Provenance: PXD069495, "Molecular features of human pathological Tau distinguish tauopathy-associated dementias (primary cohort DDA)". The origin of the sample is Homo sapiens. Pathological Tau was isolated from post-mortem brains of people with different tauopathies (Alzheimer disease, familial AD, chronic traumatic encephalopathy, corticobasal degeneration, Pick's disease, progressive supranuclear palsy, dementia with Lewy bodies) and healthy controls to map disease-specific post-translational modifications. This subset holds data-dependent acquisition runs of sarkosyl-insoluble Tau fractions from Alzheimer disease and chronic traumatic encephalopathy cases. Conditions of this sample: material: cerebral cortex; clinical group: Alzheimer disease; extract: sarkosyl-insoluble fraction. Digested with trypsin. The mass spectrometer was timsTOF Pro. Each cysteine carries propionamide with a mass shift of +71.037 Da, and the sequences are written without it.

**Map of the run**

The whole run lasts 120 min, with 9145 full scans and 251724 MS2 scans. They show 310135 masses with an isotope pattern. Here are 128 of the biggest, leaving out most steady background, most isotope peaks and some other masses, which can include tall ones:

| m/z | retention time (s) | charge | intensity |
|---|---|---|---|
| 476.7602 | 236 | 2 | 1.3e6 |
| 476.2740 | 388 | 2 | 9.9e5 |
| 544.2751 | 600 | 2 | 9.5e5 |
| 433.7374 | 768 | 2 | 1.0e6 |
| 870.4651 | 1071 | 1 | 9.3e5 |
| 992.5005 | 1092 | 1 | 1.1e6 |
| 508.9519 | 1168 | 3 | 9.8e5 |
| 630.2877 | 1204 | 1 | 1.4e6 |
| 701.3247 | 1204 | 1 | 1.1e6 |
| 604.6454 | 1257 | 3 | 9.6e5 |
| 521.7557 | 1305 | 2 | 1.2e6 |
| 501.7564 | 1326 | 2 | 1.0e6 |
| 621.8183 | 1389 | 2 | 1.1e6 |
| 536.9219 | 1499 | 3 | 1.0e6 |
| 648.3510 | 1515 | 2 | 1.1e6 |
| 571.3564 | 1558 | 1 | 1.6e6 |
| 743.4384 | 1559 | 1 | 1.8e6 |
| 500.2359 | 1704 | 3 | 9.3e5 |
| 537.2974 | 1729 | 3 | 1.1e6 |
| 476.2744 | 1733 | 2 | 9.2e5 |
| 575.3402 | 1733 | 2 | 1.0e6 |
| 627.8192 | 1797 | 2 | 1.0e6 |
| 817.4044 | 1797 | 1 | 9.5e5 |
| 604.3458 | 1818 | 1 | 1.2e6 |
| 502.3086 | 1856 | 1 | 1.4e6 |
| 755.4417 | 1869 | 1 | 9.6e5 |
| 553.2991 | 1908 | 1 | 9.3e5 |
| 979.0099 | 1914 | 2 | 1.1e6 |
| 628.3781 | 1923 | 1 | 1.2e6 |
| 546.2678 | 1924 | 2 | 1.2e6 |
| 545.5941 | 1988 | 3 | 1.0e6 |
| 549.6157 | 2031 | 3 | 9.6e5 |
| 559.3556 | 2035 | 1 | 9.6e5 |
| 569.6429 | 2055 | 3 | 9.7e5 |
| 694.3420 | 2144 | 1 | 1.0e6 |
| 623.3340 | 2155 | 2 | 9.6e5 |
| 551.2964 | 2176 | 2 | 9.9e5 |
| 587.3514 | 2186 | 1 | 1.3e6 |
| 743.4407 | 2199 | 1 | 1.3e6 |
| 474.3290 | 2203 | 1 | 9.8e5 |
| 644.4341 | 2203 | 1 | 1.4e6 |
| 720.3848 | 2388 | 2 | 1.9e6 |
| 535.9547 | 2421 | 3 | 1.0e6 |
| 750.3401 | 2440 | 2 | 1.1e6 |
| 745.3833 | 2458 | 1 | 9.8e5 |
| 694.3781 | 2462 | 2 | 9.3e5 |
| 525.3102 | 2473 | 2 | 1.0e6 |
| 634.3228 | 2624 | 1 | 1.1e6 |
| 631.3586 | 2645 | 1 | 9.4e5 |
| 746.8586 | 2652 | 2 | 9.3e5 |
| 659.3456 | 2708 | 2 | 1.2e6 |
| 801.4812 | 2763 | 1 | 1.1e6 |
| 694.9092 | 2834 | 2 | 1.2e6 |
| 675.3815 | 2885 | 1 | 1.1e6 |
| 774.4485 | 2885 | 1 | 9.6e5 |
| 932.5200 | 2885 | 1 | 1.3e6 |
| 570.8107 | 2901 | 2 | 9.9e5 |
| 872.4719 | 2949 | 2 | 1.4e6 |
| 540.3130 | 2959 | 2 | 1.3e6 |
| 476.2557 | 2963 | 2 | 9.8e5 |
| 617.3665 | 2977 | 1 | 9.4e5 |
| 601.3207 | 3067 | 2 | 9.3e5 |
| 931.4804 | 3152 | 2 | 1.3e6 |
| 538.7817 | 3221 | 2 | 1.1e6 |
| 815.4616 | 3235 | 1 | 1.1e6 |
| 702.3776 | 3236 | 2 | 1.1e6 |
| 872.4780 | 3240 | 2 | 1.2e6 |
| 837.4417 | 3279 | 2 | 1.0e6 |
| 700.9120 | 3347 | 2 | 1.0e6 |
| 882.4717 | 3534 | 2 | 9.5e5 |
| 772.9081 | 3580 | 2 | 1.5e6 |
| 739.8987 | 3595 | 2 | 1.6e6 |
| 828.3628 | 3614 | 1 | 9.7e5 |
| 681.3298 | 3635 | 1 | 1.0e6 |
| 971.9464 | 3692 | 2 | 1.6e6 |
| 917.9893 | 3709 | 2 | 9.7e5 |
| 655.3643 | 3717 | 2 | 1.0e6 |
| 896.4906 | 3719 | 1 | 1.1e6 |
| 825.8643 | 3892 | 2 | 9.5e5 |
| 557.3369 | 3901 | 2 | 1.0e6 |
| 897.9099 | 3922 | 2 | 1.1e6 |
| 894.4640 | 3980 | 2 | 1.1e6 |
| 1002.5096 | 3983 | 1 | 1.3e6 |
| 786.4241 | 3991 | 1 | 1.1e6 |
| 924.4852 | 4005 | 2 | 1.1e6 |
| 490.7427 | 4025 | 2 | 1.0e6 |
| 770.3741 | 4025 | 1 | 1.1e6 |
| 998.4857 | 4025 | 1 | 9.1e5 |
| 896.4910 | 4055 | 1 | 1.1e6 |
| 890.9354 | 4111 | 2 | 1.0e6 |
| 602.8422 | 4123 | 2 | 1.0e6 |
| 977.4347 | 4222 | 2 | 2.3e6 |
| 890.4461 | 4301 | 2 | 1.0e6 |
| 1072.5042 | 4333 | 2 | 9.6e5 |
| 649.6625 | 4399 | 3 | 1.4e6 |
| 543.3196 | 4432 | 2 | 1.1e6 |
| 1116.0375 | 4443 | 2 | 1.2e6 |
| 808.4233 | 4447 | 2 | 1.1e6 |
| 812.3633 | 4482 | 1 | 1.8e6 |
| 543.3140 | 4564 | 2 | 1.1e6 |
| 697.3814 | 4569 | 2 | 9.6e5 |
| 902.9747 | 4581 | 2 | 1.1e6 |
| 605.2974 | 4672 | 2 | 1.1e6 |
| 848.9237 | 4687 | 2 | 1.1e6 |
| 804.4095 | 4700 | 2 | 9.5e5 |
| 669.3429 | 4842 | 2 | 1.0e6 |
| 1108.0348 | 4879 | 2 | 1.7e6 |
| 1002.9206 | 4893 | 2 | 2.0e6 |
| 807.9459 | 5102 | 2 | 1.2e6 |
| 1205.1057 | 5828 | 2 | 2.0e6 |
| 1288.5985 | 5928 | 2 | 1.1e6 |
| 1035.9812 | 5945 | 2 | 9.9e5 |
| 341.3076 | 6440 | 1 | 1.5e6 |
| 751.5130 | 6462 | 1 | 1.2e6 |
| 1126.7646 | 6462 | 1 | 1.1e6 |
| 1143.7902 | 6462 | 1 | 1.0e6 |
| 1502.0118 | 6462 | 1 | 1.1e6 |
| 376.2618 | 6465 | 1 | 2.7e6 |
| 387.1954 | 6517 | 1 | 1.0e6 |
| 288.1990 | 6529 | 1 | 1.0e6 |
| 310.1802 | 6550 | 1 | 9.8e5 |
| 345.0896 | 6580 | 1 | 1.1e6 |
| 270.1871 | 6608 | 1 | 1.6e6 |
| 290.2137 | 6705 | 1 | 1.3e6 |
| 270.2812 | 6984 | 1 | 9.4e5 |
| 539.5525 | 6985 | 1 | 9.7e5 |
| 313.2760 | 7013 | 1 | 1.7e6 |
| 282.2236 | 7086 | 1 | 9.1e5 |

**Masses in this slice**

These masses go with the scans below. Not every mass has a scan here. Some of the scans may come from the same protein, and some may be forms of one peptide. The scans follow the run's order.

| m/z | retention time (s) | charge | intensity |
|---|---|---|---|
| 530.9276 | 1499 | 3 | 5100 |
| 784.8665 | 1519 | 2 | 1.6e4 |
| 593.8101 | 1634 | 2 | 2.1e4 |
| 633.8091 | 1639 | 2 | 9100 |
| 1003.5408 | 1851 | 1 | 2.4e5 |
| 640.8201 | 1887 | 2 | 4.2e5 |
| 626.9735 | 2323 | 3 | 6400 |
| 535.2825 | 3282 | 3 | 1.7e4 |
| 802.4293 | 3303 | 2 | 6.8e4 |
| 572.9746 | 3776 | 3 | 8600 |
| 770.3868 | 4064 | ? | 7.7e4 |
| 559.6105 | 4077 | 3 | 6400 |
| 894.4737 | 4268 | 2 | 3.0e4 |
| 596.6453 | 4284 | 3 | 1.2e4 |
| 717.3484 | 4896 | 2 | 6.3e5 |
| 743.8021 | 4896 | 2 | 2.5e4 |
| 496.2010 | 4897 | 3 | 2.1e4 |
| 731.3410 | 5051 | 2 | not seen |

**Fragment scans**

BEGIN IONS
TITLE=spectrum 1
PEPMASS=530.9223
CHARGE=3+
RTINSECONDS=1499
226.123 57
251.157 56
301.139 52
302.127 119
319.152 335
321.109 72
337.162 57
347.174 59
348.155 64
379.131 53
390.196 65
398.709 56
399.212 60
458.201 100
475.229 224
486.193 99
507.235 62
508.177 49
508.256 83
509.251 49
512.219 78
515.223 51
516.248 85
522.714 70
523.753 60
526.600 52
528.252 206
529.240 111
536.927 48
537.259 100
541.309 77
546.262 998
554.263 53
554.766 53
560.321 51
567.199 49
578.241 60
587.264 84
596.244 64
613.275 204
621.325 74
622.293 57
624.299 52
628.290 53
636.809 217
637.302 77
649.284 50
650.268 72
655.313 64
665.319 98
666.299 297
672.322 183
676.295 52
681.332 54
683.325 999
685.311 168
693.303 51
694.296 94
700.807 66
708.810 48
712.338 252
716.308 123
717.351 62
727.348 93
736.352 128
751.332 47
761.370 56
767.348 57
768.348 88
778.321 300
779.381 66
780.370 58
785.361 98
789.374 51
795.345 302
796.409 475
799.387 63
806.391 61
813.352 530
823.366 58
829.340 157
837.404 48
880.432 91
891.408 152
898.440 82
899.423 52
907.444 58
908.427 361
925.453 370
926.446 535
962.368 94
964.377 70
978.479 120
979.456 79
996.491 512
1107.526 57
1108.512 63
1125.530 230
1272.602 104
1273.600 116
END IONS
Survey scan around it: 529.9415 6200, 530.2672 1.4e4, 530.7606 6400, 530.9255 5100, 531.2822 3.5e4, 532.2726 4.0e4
Fragment ions: no ion series assigned
Ranking: no peptide assigned

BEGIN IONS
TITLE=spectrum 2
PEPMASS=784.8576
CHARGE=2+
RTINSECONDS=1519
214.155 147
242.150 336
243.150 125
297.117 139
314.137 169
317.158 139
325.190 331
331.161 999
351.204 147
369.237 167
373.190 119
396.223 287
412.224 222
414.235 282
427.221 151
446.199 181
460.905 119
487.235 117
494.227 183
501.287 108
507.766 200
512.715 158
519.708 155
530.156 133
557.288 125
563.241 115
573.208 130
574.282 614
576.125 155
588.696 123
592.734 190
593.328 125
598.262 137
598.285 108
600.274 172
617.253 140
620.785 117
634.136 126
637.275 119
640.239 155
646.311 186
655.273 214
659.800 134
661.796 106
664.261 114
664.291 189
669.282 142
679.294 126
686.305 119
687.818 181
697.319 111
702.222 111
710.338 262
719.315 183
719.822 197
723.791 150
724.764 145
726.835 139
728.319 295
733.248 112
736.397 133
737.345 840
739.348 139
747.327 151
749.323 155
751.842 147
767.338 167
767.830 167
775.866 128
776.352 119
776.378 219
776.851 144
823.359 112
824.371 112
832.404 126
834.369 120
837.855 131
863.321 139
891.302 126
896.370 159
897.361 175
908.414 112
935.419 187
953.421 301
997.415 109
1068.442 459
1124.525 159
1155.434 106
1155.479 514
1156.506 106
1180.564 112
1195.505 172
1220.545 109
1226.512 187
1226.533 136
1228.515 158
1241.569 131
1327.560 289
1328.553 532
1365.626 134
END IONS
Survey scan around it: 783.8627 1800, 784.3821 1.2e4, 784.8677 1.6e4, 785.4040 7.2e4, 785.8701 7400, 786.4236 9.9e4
Fragment ions: {"y_3": 331.161, "y_6": 737.345, "y_5": 574.282, "y_10": 1155.479, "y_9": 1068.442, "b_2": 242.150, "b_3-H2O": 325.190, "y_8": 953.421, "y_13 2+": 728.319, "y_12": 1327.560, "b_4-H2O": 396.223, "b_4": 414.235, "y_12-H2O 2+": 655.273, "y_13-H2O 2+ isotope": 719.822, "y_12 2+": 664.291, "y_8-H2O": 935.419, "y_11": 1226.512, "internal SYKD": 494.227, "y_13-H2O 2+": 719.315, "y_3-NH3": 314.137, "a_2": 214.155, "precursor-NH3 2+ isotope": 776.851, "b_12-NH3 2+": 659.800, "precursor-NH3 2+": 776.352, "y_7": 824.371, "b_11-H2O": 1220.545, "b_6-H2O": 598.285}
Ranking:
1. LQTASDESYKDPTN, probability 99%

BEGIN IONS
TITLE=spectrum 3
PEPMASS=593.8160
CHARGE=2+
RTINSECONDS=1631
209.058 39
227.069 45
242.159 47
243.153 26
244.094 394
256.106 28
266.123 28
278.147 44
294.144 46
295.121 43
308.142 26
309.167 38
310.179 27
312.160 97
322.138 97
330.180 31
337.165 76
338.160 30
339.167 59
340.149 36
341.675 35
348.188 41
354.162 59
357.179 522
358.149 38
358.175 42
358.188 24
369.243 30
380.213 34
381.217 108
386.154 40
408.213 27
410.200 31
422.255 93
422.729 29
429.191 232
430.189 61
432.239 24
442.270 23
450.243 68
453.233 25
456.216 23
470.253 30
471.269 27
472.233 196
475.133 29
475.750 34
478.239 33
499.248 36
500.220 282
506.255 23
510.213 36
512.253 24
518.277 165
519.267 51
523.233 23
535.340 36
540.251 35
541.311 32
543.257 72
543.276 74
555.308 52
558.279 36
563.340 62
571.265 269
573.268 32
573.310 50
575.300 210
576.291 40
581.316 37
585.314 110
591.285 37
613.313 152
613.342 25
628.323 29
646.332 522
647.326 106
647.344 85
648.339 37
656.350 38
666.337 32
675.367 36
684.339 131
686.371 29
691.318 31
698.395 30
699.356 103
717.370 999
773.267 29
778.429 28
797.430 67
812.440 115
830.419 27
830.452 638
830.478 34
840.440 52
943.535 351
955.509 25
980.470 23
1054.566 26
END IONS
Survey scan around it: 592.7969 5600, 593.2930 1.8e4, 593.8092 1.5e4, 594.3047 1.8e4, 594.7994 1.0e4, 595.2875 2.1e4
Fragment ions: {"y_7": 717.370, "y_8": 830.452, "b_3": 357.179, "y_6": 646.332, "b_2": 244.094, "y_9": 943.535, "internal AGHY": 429.191, "y_5": 575.300, "y_4": 518.277, "y_3": 381.217, "internal AAGH": 337.165, "b_3-H2O": 339.167, "b_2-NH3": 227.069, "b_3-NH3": 340.149, "b_4": 470.253, "y_10-NH3": 1054.566, "b_4-NH3": 453.233, "b_10-NH3 2+": 512.253, "a_4": 442.270}
Ranking:
1. DQLIAAGHYAK, probability 99%

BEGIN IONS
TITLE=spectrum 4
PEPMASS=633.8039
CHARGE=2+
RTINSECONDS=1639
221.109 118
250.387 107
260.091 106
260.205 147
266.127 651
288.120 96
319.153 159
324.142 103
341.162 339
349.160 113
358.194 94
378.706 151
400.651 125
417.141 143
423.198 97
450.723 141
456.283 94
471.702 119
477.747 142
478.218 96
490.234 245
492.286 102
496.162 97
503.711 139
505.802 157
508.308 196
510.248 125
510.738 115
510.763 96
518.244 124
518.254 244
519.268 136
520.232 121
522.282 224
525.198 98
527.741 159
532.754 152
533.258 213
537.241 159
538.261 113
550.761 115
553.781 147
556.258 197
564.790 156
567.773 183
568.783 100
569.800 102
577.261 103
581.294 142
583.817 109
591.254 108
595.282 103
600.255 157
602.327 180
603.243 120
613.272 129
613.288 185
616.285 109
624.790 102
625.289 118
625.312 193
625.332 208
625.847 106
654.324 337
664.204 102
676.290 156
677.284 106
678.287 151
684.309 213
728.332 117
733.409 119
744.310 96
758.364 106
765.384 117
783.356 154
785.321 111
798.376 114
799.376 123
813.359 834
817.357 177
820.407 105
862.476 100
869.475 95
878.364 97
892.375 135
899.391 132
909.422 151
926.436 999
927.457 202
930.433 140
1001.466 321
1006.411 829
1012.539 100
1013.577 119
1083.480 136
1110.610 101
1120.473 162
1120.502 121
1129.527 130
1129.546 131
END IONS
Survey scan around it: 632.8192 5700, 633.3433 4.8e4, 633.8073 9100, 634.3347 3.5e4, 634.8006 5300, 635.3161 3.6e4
Fragment ions: {"b_8": 926.436, "b_7": 813.359, "b_2": 266.127, "y_3": 341.162, "y_6": 654.324, "y_9": 1001.466, "b_6": 684.309, "y_10-H2O 2+": 556.258, "b_10 2+": 567.773, "b_3-H2O": 319.153, "y_7": 783.356, "b_8-NH3": 909.422, "y_8": 930.433, "y_10": 1129.527, "b_5": 613.272, "precursor-NH3 2+": 625.289, "precursor-H2O 2+": 624.790}
Ranking:
1. HQAFEAELHAN, probability 99%

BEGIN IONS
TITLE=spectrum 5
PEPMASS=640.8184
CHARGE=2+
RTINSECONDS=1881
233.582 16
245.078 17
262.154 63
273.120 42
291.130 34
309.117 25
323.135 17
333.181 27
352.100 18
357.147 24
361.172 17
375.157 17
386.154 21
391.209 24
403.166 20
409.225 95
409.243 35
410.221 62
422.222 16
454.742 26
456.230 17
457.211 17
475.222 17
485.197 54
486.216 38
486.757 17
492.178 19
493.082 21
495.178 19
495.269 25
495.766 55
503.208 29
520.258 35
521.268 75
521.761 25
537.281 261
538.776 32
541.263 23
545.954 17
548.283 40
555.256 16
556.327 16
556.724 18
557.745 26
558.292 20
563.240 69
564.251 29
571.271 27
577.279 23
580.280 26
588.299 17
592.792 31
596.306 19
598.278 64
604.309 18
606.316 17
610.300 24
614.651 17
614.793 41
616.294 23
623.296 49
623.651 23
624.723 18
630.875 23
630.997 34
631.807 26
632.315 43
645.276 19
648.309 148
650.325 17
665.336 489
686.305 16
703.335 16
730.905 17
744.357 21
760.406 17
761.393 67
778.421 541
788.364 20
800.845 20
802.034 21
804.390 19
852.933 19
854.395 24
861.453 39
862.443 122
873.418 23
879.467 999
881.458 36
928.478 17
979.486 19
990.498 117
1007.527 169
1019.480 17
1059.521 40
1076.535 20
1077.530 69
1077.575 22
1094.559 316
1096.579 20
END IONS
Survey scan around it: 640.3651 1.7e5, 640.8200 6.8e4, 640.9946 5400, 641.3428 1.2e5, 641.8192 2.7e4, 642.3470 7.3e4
Fragment ions: {"y_7": 879.467, "y_6": 778.421, "y_5": 665.336, "y_9": 1094.559, "y_4": 537.281, "y_8": 1007.527, "y_5-NH3": 648.309, "y_7-NH3": 862.443, "y_8-NH3": 990.498, "y_3": 409.225, "y_9-NH3": 1077.530, "y_6-NH3": 761.393, "b_6-H2O": 598.278, "y_2": 262.154, "b_5-H2O": 485.197, "y_7-H2O": 861.453, "y_4-NH3": 520.258, "y_9-H2O 2+": 538.776, "b_5": 503.208, "precursor-H2O 2+": 631.807, "b_8-H2O": 854.395, "y_3-H2O": 391.209, "b_6": 616.294, "b_7": 744.357, "y_9-H2O": 1076.535, "a_6": 588.299, "y_6-H2O": 760.406, "b_9": 1019.480}
Ranking:
1. GESQTLQQFSR, probability 99%

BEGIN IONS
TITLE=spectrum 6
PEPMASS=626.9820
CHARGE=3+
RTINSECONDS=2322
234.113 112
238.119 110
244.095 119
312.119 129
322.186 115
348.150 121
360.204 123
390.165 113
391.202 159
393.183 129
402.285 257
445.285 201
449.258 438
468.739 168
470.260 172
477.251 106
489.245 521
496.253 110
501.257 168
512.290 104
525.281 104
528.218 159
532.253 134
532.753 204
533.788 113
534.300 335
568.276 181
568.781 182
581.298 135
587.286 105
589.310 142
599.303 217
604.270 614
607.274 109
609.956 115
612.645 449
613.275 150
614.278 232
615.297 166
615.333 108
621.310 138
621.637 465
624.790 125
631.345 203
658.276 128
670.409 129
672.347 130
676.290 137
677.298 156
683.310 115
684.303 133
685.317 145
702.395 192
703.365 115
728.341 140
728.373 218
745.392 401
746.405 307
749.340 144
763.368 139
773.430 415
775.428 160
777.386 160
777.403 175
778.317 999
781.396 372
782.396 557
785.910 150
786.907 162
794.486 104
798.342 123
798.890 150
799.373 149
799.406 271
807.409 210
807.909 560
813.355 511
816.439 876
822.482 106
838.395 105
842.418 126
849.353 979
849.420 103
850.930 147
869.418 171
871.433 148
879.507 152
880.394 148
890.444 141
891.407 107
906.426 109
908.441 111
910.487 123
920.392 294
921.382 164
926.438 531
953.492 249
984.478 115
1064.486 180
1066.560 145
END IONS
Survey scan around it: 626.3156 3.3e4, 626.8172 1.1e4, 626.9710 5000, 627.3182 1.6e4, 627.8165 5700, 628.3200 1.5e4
Compared with scan 4, this peptide measures about 612.33 Da heavier. The peaks in common include scan 4's b_5, b_6, b_7 and b_8. Shifted by that mass: that scan's y_3 to 953.492 (y_8 here).
Fragment ions: {"y_7": 816.439, "b_8": 926.438, "b_7": 813.355, "y_6": 745.392, "y_7-NH3": 799.406, "y_8": 953.492, "y_6-NH3": 728.373, "y_14 2+": 807.409, "y_5": 631.345, "y_3": 445.285, "y_8-NH3 2+": 468.739, "b_5": 613.275, "y_14-NH3 2+": 798.890, "y_15 2+": 871.433, "y_9": 1066.560, "y_10-H2O 2+": 589.310, "y_13-NH3 2+": 763.368, "precursor-NH3 3+": 621.310, "b_9 2+": 532.253, "b_6": 684.303, "b_11 2+": 624.790, "internal LHA": 322.186, "y_9 2+": 533.788, "b_8-H2O": 908.441, "y_8 2+": 477.251, "y_9-NH3 2+": 525.281}
Ranking:
1. HQAFEAELHANADR[+0.9840]IR, probability 70%
2. HQAFEAELHANADRIR[+0.9840], probability 15%
Positional isomers that this scan does not fully resolve.

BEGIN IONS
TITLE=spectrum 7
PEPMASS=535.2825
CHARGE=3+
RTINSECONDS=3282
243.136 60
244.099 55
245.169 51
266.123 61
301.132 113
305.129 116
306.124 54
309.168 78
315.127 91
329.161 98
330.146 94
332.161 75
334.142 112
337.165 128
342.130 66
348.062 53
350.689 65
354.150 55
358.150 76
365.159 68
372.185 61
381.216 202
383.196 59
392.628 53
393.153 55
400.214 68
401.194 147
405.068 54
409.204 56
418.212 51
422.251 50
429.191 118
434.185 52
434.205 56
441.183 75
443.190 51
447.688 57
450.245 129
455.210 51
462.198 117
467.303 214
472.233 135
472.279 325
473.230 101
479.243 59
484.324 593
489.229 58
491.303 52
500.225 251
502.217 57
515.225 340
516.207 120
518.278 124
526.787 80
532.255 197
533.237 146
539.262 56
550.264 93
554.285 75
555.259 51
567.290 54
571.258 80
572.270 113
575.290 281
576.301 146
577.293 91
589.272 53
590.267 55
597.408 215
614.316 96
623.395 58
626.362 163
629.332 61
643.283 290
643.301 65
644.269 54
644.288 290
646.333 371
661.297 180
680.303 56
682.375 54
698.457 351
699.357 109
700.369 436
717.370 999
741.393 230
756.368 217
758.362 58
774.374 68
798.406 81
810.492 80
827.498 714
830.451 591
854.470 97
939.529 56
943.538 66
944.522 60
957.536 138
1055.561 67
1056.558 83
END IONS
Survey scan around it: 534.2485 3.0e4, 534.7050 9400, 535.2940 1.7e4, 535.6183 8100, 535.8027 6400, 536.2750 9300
Compared with scan 3, the neutral mass is about 417.21 Da heavier. The peaks in common include scan 3's y_3, y_4, y_5, y_6, y_7, y_8 and y_9. Shifted by that mass: that scan's b_2 to 661.297 (b_6 here), b_3 to 774.374 (b_7 here).
Fragment ions: {"y_7": 717.370, "y_8": 830.451, "y_6": 646.333, "b_5-H2O": 515.225, "y_9 2+": 472.279, "b_6-H2O": 643.283, "y_5": 575.290, "b_7-H2O": 756.368, "y_3": 381.216, "b_6": 661.297, "b_5": 533.237, "internal AAGH": 337.165, "y_4": 518.278, "b_5-NH3": 516.207, "internal AGHY": 429.191, "internal FADQ": 462.198, "internal FAD": 334.142, "b_3-H2O": 329.161, "b_3-NH3": 330.146, "internal GHY": 358.150, "b_7": 774.374, "y_9": 943.538, "internal AGH": 266.123, "y_12 2+": 629.332, "b_6-NH3": 644.269, "b_4": 418.212}
Ranking:
1. QAFADQLIAAGHYAK, probability 99%

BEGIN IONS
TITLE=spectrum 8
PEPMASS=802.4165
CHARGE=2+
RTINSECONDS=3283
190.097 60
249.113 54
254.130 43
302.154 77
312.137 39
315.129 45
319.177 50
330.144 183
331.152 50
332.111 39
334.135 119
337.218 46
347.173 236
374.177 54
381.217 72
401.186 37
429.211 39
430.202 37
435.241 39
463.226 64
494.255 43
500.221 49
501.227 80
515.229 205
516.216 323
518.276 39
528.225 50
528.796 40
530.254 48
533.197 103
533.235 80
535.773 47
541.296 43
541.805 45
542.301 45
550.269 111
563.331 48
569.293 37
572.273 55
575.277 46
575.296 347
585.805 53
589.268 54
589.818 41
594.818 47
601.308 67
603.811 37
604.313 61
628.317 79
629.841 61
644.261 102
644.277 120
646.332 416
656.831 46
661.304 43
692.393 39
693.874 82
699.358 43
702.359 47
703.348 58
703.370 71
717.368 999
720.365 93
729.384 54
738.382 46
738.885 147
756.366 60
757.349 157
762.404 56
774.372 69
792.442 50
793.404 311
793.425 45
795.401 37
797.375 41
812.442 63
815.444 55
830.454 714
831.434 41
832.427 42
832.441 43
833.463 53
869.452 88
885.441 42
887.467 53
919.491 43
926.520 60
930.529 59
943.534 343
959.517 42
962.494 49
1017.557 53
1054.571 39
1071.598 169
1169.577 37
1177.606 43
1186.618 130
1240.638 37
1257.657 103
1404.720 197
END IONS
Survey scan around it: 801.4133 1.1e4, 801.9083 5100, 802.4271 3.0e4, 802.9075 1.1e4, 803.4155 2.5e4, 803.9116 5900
The same neutral mass as scan 7, at another charge and at about the same time. Shared peaks include scan 7's b_7, y_3, y_4, y_5, y_6, y_7, y_8 and y_9.
Fragment ions: {"y_7": 717.368, "y_8": 830.454, "y_6": 646.332, "y_5": 575.296, "y_9": 943.534, "b_5-NH3": 516.216, "precursor-H2O 2+": 793.404, "b_3": 347.173, "b_5-H2O": 515.229, "y_13": 1404.720, "b_3-NH3": 330.144, "y_10": 1071.598, "b_7-NH3": 757.349, "y_11": 1186.618, "y_12": 1257.657, "b_6-NH3": 644.261, "b_14-H2O 2+": 720.365, "b_8-H2O": 869.452, "y_13-H2O 2+": 693.874, "b_5": 533.235, "y_3": 381.217, "b_7": 774.372, "b_7-H2O": 756.366, "y_9-NH3": 926.520, "y_14-H2O 2+": 729.384, "b_8": 887.467, "a_3": 319.177, "y_14 2+": 738.382, "internal ADQ": 315.129, "b_6": 661.304, "y_4": 518.276, "y_10-NH3": 1054.571, "y_11-NH3": 1169.577, "b_4-NH3": 401.186, "y_12-NH3": 1240.638}
Ranking:
1. QAFADQLIAAGHYAK, probability 99%

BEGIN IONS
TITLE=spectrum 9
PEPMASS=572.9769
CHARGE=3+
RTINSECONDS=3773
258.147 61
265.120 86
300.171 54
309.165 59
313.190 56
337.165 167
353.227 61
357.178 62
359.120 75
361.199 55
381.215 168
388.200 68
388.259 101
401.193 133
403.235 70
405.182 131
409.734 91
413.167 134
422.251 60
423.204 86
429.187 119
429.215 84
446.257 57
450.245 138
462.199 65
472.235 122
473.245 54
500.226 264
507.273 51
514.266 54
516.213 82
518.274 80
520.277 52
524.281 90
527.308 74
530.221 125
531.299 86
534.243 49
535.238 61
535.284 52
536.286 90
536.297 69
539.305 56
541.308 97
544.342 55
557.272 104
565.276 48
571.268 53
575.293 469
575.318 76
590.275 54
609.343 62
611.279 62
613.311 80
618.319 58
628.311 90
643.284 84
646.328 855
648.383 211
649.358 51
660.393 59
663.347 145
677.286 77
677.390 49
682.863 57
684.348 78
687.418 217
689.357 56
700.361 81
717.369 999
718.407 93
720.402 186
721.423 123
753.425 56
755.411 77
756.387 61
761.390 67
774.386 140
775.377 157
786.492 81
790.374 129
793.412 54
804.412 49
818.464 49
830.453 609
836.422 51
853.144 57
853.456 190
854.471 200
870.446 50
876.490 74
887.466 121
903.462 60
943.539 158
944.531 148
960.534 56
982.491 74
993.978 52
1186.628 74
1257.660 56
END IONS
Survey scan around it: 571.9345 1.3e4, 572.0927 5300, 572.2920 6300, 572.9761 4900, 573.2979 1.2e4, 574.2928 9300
Compared with scan 7, this peptide measures about 113.08 Da heavier. The peaks in common include that scan's y_3, y_4, y_5, y_7, y_8 and y_9. Shifted by that mass: scan 7's b_4 to 531.299 (b_5 here), b_5 to 646.328 (b_6 here), b_6 to 774.386 (b_7 here), b_7 to 887.466 (b_8 here).
Fragment ions: {"y_7": 717.369, "b_6": 646.328, "y_8": 830.453, "y_5": 575.293, "y_3": 381.215, "internal AAGH": 337.165, "y_9": 943.539, "b_7": 774.386, "internal AFAD": 405.182, "b_8": 887.466, "internal AGHY": 429.187, "b_6-H2O": 628.311, "b_5": 531.299, "y_4": 518.274, "y_11": 1186.628, "y_10 2+": 536.297, "internal FADQ": 462.199, "internal DQL": 357.178, "b_3": 313.190, "y_12": 1257.660, "b_5-NH3": 514.266, "y_15-H2O 2+": 793.412, "y_15 3+": 535.284, "b_8-NH3": 870.446}
Ranking:
1. LQAFADQLIAAGHYAK, probability 99%

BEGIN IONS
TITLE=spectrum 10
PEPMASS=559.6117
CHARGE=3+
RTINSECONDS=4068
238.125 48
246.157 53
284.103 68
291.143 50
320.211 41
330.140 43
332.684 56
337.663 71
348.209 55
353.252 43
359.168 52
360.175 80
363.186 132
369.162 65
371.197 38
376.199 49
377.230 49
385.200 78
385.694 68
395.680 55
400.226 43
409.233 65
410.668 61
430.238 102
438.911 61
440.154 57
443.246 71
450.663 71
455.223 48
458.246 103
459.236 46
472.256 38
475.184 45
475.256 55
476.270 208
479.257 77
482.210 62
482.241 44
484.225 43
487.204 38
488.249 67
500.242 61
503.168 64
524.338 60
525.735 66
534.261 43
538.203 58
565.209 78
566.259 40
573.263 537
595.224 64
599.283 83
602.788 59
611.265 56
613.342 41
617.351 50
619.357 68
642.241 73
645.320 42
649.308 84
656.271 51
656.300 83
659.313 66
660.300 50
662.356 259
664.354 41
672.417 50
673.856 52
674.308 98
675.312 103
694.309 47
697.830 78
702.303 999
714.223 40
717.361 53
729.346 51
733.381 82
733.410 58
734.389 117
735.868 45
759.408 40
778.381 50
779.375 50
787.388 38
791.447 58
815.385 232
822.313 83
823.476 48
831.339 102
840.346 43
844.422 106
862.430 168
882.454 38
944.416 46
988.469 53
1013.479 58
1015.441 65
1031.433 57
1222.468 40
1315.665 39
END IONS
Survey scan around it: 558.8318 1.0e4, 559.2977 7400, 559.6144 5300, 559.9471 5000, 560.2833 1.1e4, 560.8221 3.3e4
Fragment ions: {"b_6": 702.303, "b_5": 573.263, "y_5": 662.356, "b_7": 815.385, "y_4": 476.270, "y_7": 862.430, "y_3": 363.186, "y_7-H2O": 844.422, "a_6": 674.308, "b_11-NH3 2+": 649.308, "y_6": 733.381, "y_8-H2O 2+": 479.257, "b_3": 359.168, "b_8": 944.416, "y_4-NH3": 459.236, "y_5-NH3": 645.320, "internal DEIE": 487.204, "a_7": 787.388}
Ranking:
1. SRDVDEIEAWISEK, probability 99%

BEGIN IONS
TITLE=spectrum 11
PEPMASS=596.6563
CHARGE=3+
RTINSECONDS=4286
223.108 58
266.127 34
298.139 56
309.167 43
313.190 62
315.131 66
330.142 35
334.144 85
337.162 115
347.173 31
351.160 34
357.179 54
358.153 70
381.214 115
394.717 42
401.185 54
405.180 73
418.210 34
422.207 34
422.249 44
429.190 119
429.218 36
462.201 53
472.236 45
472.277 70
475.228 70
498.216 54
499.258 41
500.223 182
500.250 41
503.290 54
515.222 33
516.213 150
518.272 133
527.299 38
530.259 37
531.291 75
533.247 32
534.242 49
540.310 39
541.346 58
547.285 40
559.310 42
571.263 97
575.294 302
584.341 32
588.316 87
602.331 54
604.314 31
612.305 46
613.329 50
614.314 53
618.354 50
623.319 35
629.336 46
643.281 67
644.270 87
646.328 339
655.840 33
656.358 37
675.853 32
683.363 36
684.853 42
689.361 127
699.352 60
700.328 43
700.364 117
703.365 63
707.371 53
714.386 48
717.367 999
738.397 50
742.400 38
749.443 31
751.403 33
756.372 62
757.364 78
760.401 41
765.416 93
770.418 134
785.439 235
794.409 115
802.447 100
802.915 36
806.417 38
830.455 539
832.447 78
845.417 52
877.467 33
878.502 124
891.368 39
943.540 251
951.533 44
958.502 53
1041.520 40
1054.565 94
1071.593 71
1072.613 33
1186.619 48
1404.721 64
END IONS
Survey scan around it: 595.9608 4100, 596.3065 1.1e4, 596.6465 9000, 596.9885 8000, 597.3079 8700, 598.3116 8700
Against scan 9, this peptide measures about 71.04 Da heavier. The peaks in common include scan 9's y_3, y_4, y_5, y_8, y_9 and y_11. Shifted by that mass: scan 9's b_5 to 602.331 (b_6 here), b_6 to 717.367 (b_7 here), b_7 to 845.417 (b_8 here), b_8 to 958.502 (b_9 here).
Fragment ions: {"b_7": 717.367, "y_8": 830.455, "y_6": 646.328, "y_5": 575.294, "y_9": 943.540, "y_4": 518.272, "a_7": 689.361, "internal AGHY": 429.190, "internal AAGH": 337.162, "y_3": 381.214, "b_10-NH3": 1054.565, "b_5": 531.291, "internal AFAD": 405.180, "b_10": 1071.593, "internal GHY": 358.153, "y_9 2+": 472.277, "internal ADQ": 315.131, "y_13": 1404.721, "b_3": 313.190, "b_7-H2O": 699.352, "b_6": 602.331, "internal DQL": 357.179, "internal FADQ": 462.201, "b_9": 958.502, "b_8": 845.417, "y_14 2+": 738.397, "y_11": 1186.619, "y_12 2+": 629.336, "b_7-NH3": 700.328, "internal AGH": 266.127, "internal QAFA": 418.210, "internal QAF": 347.173}
Ranking:
1. ALQAFADQLIAAGHYAK, probability 99%

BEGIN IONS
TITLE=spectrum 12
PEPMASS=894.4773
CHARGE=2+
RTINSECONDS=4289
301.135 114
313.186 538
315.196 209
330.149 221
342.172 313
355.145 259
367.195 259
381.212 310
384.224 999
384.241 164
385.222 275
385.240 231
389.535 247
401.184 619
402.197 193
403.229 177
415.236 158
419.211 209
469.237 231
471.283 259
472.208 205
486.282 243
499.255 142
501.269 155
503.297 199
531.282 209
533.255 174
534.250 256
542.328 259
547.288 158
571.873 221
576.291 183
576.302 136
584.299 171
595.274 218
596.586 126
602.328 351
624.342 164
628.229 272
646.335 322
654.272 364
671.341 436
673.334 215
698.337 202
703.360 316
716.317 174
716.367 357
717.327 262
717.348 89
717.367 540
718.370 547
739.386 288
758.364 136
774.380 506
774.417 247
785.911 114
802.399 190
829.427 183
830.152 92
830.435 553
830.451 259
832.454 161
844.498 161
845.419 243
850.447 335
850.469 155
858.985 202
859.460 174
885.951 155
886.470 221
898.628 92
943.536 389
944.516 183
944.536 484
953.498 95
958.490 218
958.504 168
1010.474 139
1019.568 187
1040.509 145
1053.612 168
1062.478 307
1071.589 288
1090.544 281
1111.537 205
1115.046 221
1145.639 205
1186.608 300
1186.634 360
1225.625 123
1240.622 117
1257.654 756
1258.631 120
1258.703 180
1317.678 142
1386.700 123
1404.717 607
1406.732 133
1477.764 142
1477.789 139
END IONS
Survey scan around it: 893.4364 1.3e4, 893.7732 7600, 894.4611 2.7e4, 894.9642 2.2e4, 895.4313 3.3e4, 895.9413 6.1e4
Same neutral mass as scan 11, at another charge and at about the same time. The peaks in common include scan 11's b_9, b_10, y_3, y_6, y_8, y_9, y_11 and y_13.
Fragment ions: {"b_4": 384.224, "y_12": 1257.654, "y_13": 1404.717, "y_7": 717.367, "b_3": 313.186, "y_9": 943.536, "y_11": 1186.634, "b_6": 602.328, "y_16-NH3 2+": 850.447, "y_6": 646.335, "y_3": 381.212, "b_10": 1071.589, "b_4-NH3": 367.195, "y_8": 830.451, "b_8": 845.419, "b_5": 531.282, "a_5": 503.297, "b_9": 958.504, "precursor-NH3 2+": 885.951, "y_13-H2O": 1386.700, "y_12-NH3": 1240.622, "b_15 2+": 785.911, "b_7": 717.348}
Ranking:
1. ALQAFADQLIAAGHYAK, probability 99%

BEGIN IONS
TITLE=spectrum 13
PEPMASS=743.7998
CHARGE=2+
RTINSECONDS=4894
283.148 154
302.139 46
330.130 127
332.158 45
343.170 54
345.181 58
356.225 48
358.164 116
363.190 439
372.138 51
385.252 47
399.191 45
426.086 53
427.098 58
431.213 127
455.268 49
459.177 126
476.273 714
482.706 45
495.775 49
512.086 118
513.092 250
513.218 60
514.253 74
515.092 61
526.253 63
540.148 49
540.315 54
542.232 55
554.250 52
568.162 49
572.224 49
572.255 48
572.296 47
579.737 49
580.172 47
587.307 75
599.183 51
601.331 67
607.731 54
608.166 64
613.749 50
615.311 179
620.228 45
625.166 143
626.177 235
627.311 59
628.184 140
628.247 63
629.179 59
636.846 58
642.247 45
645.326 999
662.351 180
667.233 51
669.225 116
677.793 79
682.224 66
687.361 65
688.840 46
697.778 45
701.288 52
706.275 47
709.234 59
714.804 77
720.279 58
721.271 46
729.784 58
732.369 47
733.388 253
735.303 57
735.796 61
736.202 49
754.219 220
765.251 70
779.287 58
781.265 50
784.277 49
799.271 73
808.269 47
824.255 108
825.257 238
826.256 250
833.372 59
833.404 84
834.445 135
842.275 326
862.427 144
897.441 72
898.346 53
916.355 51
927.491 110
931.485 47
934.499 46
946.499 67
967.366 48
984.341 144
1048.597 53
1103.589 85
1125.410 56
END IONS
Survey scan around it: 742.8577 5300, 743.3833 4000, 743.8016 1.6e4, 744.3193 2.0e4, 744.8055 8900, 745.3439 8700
Relative to scan 10, this peptide measures about 190.23 Da lighter. The peaks in common include that scan's y_3, y_4, y_5, y_6 and y_7. Moved by the same mass: that scan's b_6 to 512.086 (b_4 here), b_7 to 625.166 (b_5 here).
Fragment ions: {"y_5-NH3": 645.326, "y_4": 476.273, "y_3": 363.190, "y_6": 733.388, "b_7 isotope": 826.256, "b_7": 825.257, "b_6": 754.219, "y_5": 662.351, "y_7": 862.427, "b_5": 625.166, "b_3": 330.130, "b_4": 512.086, "y_10-NH3 2+": 628.247, "y_3-H2O": 345.181, "b_6-H2O": 736.202, "a_3": 302.139}
Ranking:
1. DVDEIEAWISEK plus an iron(III) ion in place of three protons (+52.911 Da), site not determined, probability 90%

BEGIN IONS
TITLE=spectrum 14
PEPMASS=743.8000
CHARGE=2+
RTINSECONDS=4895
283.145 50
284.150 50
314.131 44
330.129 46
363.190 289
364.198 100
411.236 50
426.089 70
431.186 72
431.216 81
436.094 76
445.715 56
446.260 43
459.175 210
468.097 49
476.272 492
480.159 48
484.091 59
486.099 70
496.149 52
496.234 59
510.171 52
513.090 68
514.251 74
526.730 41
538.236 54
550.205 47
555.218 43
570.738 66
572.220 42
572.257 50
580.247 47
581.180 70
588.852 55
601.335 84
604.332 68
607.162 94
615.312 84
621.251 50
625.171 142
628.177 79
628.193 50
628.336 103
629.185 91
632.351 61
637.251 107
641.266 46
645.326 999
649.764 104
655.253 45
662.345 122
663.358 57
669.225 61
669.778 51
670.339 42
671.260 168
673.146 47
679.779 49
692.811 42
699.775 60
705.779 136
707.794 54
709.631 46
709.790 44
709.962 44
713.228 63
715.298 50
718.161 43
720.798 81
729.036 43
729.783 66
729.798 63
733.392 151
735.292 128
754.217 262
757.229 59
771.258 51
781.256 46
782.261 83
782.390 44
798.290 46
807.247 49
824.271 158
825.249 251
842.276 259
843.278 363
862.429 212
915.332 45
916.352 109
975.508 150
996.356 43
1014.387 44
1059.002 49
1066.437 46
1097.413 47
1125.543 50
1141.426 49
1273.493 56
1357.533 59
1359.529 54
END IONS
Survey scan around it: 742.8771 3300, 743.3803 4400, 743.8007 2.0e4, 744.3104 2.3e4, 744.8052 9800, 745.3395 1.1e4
The same precursor as scan 13 and at about the same time. Shared peaks include scan 13's b_5, b_6, b_7, y_3, y_4, y_5, y_6 and y_7.
Fragment ions: {"y_5-NH3": 645.326, "y_4": 476.272, "y_3": 363.190, "b_6": 754.217, "b_7": 825.249, "y_7": 862.429, "y_6": 733.392, "y_8": 975.508, "b_5": 625.171, "precursor-NH3 2+": 735.292, "y_5": 662.345, "b_5-H2O": 607.162, "b_7-H2O": 807.247, "b_3": 330.129}
Ranking:
1. DVDEIEAWISEK, carrying an iron(III) ion in place of three protons (+52.911 Da) at an undetermined site, probability 90%

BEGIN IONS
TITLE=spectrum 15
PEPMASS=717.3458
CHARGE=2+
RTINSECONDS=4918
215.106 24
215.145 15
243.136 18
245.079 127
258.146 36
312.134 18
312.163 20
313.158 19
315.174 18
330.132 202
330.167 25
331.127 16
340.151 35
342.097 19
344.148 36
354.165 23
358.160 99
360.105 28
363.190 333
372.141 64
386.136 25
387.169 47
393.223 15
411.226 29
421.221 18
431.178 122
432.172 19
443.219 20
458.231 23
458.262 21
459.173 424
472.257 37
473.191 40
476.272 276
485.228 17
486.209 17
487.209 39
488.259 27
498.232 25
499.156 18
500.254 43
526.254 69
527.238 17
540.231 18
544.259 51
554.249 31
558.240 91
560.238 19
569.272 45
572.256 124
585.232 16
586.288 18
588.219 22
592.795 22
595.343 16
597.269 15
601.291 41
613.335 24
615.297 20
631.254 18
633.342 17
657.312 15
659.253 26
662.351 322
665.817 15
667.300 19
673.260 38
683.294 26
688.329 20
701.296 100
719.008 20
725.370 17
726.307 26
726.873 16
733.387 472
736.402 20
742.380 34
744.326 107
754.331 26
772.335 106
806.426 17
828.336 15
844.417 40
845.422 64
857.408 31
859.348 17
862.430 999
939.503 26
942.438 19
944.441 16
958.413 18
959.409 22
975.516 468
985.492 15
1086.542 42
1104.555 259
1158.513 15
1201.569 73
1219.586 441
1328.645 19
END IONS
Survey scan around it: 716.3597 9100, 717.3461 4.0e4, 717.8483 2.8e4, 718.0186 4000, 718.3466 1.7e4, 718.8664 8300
Relative to scan 13, this peptide measures about 52.91 Da lighter. Shared peaks include that scan's b_3, y_3, y_4, y_5, y_6 and y_7. Moved by the same mass: scan 13's b_4 to 459.173, b_5 to 572.256, b_6 to 701.296, b_7 to 772.335.
Fragment ions: {"y_7": 862.430, "y_6": 733.387, "y_8": 975.516, "y_10": 1219.586, "b_4": 459.173, "y_3": 363.190, "y_5": 662.351, "y_4": 476.272, "y_9": 1104.555, "b_3": 330.132, "internal DE": 245.079, "b_5": 572.256, "a_4": 431.178, "b_7": 772.335, "b_6": 701.296, "internal DEI": 358.160, "y_10-H2O": 1201.569, "a_5": 544.259, "internal EAW": 387.169, "internal IEAW": 500.254, "y_9-H2O": 1086.542, "y_10-H2O 2+": 601.291, "y_7-H2O": 844.417, "internal VDE": 344.148, "y_2-H2O": 258.146, "internal DEI-H2O": 340.151, "b_5-H2O": 554.249, "y_8 2+": 488.259, "b_7-H2O": 754.331, "b_6-H2O": 683.294, "internal ISE": 330.167, "b_2": 215.106, "y_4-H2O": 458.262, "b_8": 958.413, "internal EI": 243.136}
Ranking:
1. DVDEIEAWISEK, probability 99%

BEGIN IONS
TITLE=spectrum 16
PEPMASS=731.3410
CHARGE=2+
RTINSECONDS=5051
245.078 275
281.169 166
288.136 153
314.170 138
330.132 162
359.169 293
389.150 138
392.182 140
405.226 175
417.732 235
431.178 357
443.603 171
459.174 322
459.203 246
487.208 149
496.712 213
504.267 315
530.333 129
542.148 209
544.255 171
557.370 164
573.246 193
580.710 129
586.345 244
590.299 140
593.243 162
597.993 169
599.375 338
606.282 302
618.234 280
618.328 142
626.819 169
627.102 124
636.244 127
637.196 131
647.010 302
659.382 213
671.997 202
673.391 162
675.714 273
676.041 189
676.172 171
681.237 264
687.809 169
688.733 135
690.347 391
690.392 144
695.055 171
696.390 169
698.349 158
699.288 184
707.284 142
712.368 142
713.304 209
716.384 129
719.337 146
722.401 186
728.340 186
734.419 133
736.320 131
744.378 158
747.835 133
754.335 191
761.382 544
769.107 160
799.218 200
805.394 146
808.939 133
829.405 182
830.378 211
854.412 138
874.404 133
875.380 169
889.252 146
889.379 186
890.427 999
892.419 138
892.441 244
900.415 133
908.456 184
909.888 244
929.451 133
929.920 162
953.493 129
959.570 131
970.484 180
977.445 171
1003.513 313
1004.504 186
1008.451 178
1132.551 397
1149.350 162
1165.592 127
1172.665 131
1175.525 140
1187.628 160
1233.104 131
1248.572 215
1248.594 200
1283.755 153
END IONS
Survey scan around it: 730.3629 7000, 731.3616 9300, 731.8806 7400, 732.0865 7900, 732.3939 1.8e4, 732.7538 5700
Compared with scan 15, this peptide measures about 27.99 Da heavier. The peaks in common include scan 15's b_3 and b_4. Shifted by that mass: that scan's y_4 to 504.267, y_5 to 690.347, y_6 to 761.382, y_7 to 890.427, y_8 to 1003.513.
Fragment ions: {"y_7": 890.427, "y_6": 761.382, "y_9": 1132.551, "y_5": 690.347, "a_4": 431.178, "b_4": 459.174, "y_4": 504.267, "y_8": 1003.513, "b_7-H2O": 754.335, "b_3": 330.132}
Ranking:
1. DVDEIEAWIS[+27.9949]EK, probability 85%

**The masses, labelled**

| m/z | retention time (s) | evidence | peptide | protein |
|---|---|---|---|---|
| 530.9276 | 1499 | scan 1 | unlabelled | - |
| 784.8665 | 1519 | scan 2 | LQTASDESYKDPTN | SPTAN1 |
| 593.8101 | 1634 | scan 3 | DQLIAAGHYAK | SPTAN1 |
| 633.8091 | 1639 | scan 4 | HQAFEAELHAN | SPTAN1 |
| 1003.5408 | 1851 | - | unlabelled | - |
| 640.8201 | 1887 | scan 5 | GESQTLQQFSR | SPTAN1 |
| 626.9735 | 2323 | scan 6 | HQAFEAELHANADR[+0.9840]IR (site uncertain) | SPTAN1 |
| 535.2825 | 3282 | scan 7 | QAFADQLIAAGHYAK | SPTAN1 |
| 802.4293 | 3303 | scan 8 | QAFADQLIAAGHYAK | SPTAN1 |
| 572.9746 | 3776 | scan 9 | LQAFADQLIAAGHYAK | SPTAN1 |
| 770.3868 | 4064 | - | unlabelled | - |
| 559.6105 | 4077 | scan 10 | SRDVDEIEAWISEK | SPTAN1 |
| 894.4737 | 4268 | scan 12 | ALQAFADQLIAAGHYAK | SPTAN1 |
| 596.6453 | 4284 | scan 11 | ALQAFADQLIAAGHYAK | SPTAN1 |
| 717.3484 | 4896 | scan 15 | DVDEIEAWISEK | SPTAN1 |
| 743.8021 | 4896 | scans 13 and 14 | DVDEIEAWISEK with an iron(III) ion in place of three protons (+52.911 Da); the site is not settled | SPTAN1 |
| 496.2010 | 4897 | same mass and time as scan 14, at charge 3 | DVDEIEAWISEK + an iron(III) ion in place of three protons (+52.911 Da) (site open) | SPTAN1 |
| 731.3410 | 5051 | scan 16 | DVDEIEAWIS[+27.9949]EK | SPTAN1 |

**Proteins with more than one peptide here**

- Scans 2, 3, 4, 5, 6, 7, 8, 9, 10, 11, 12, 13, 14, 15 and 16: 10 peptides of Spectrin alpha chain, non-erythrocytic 1 (SPTAN1, Q13813). These scans cover residues 1503-1519, 1548-1584 and 1592-1607 of its 2472 residues.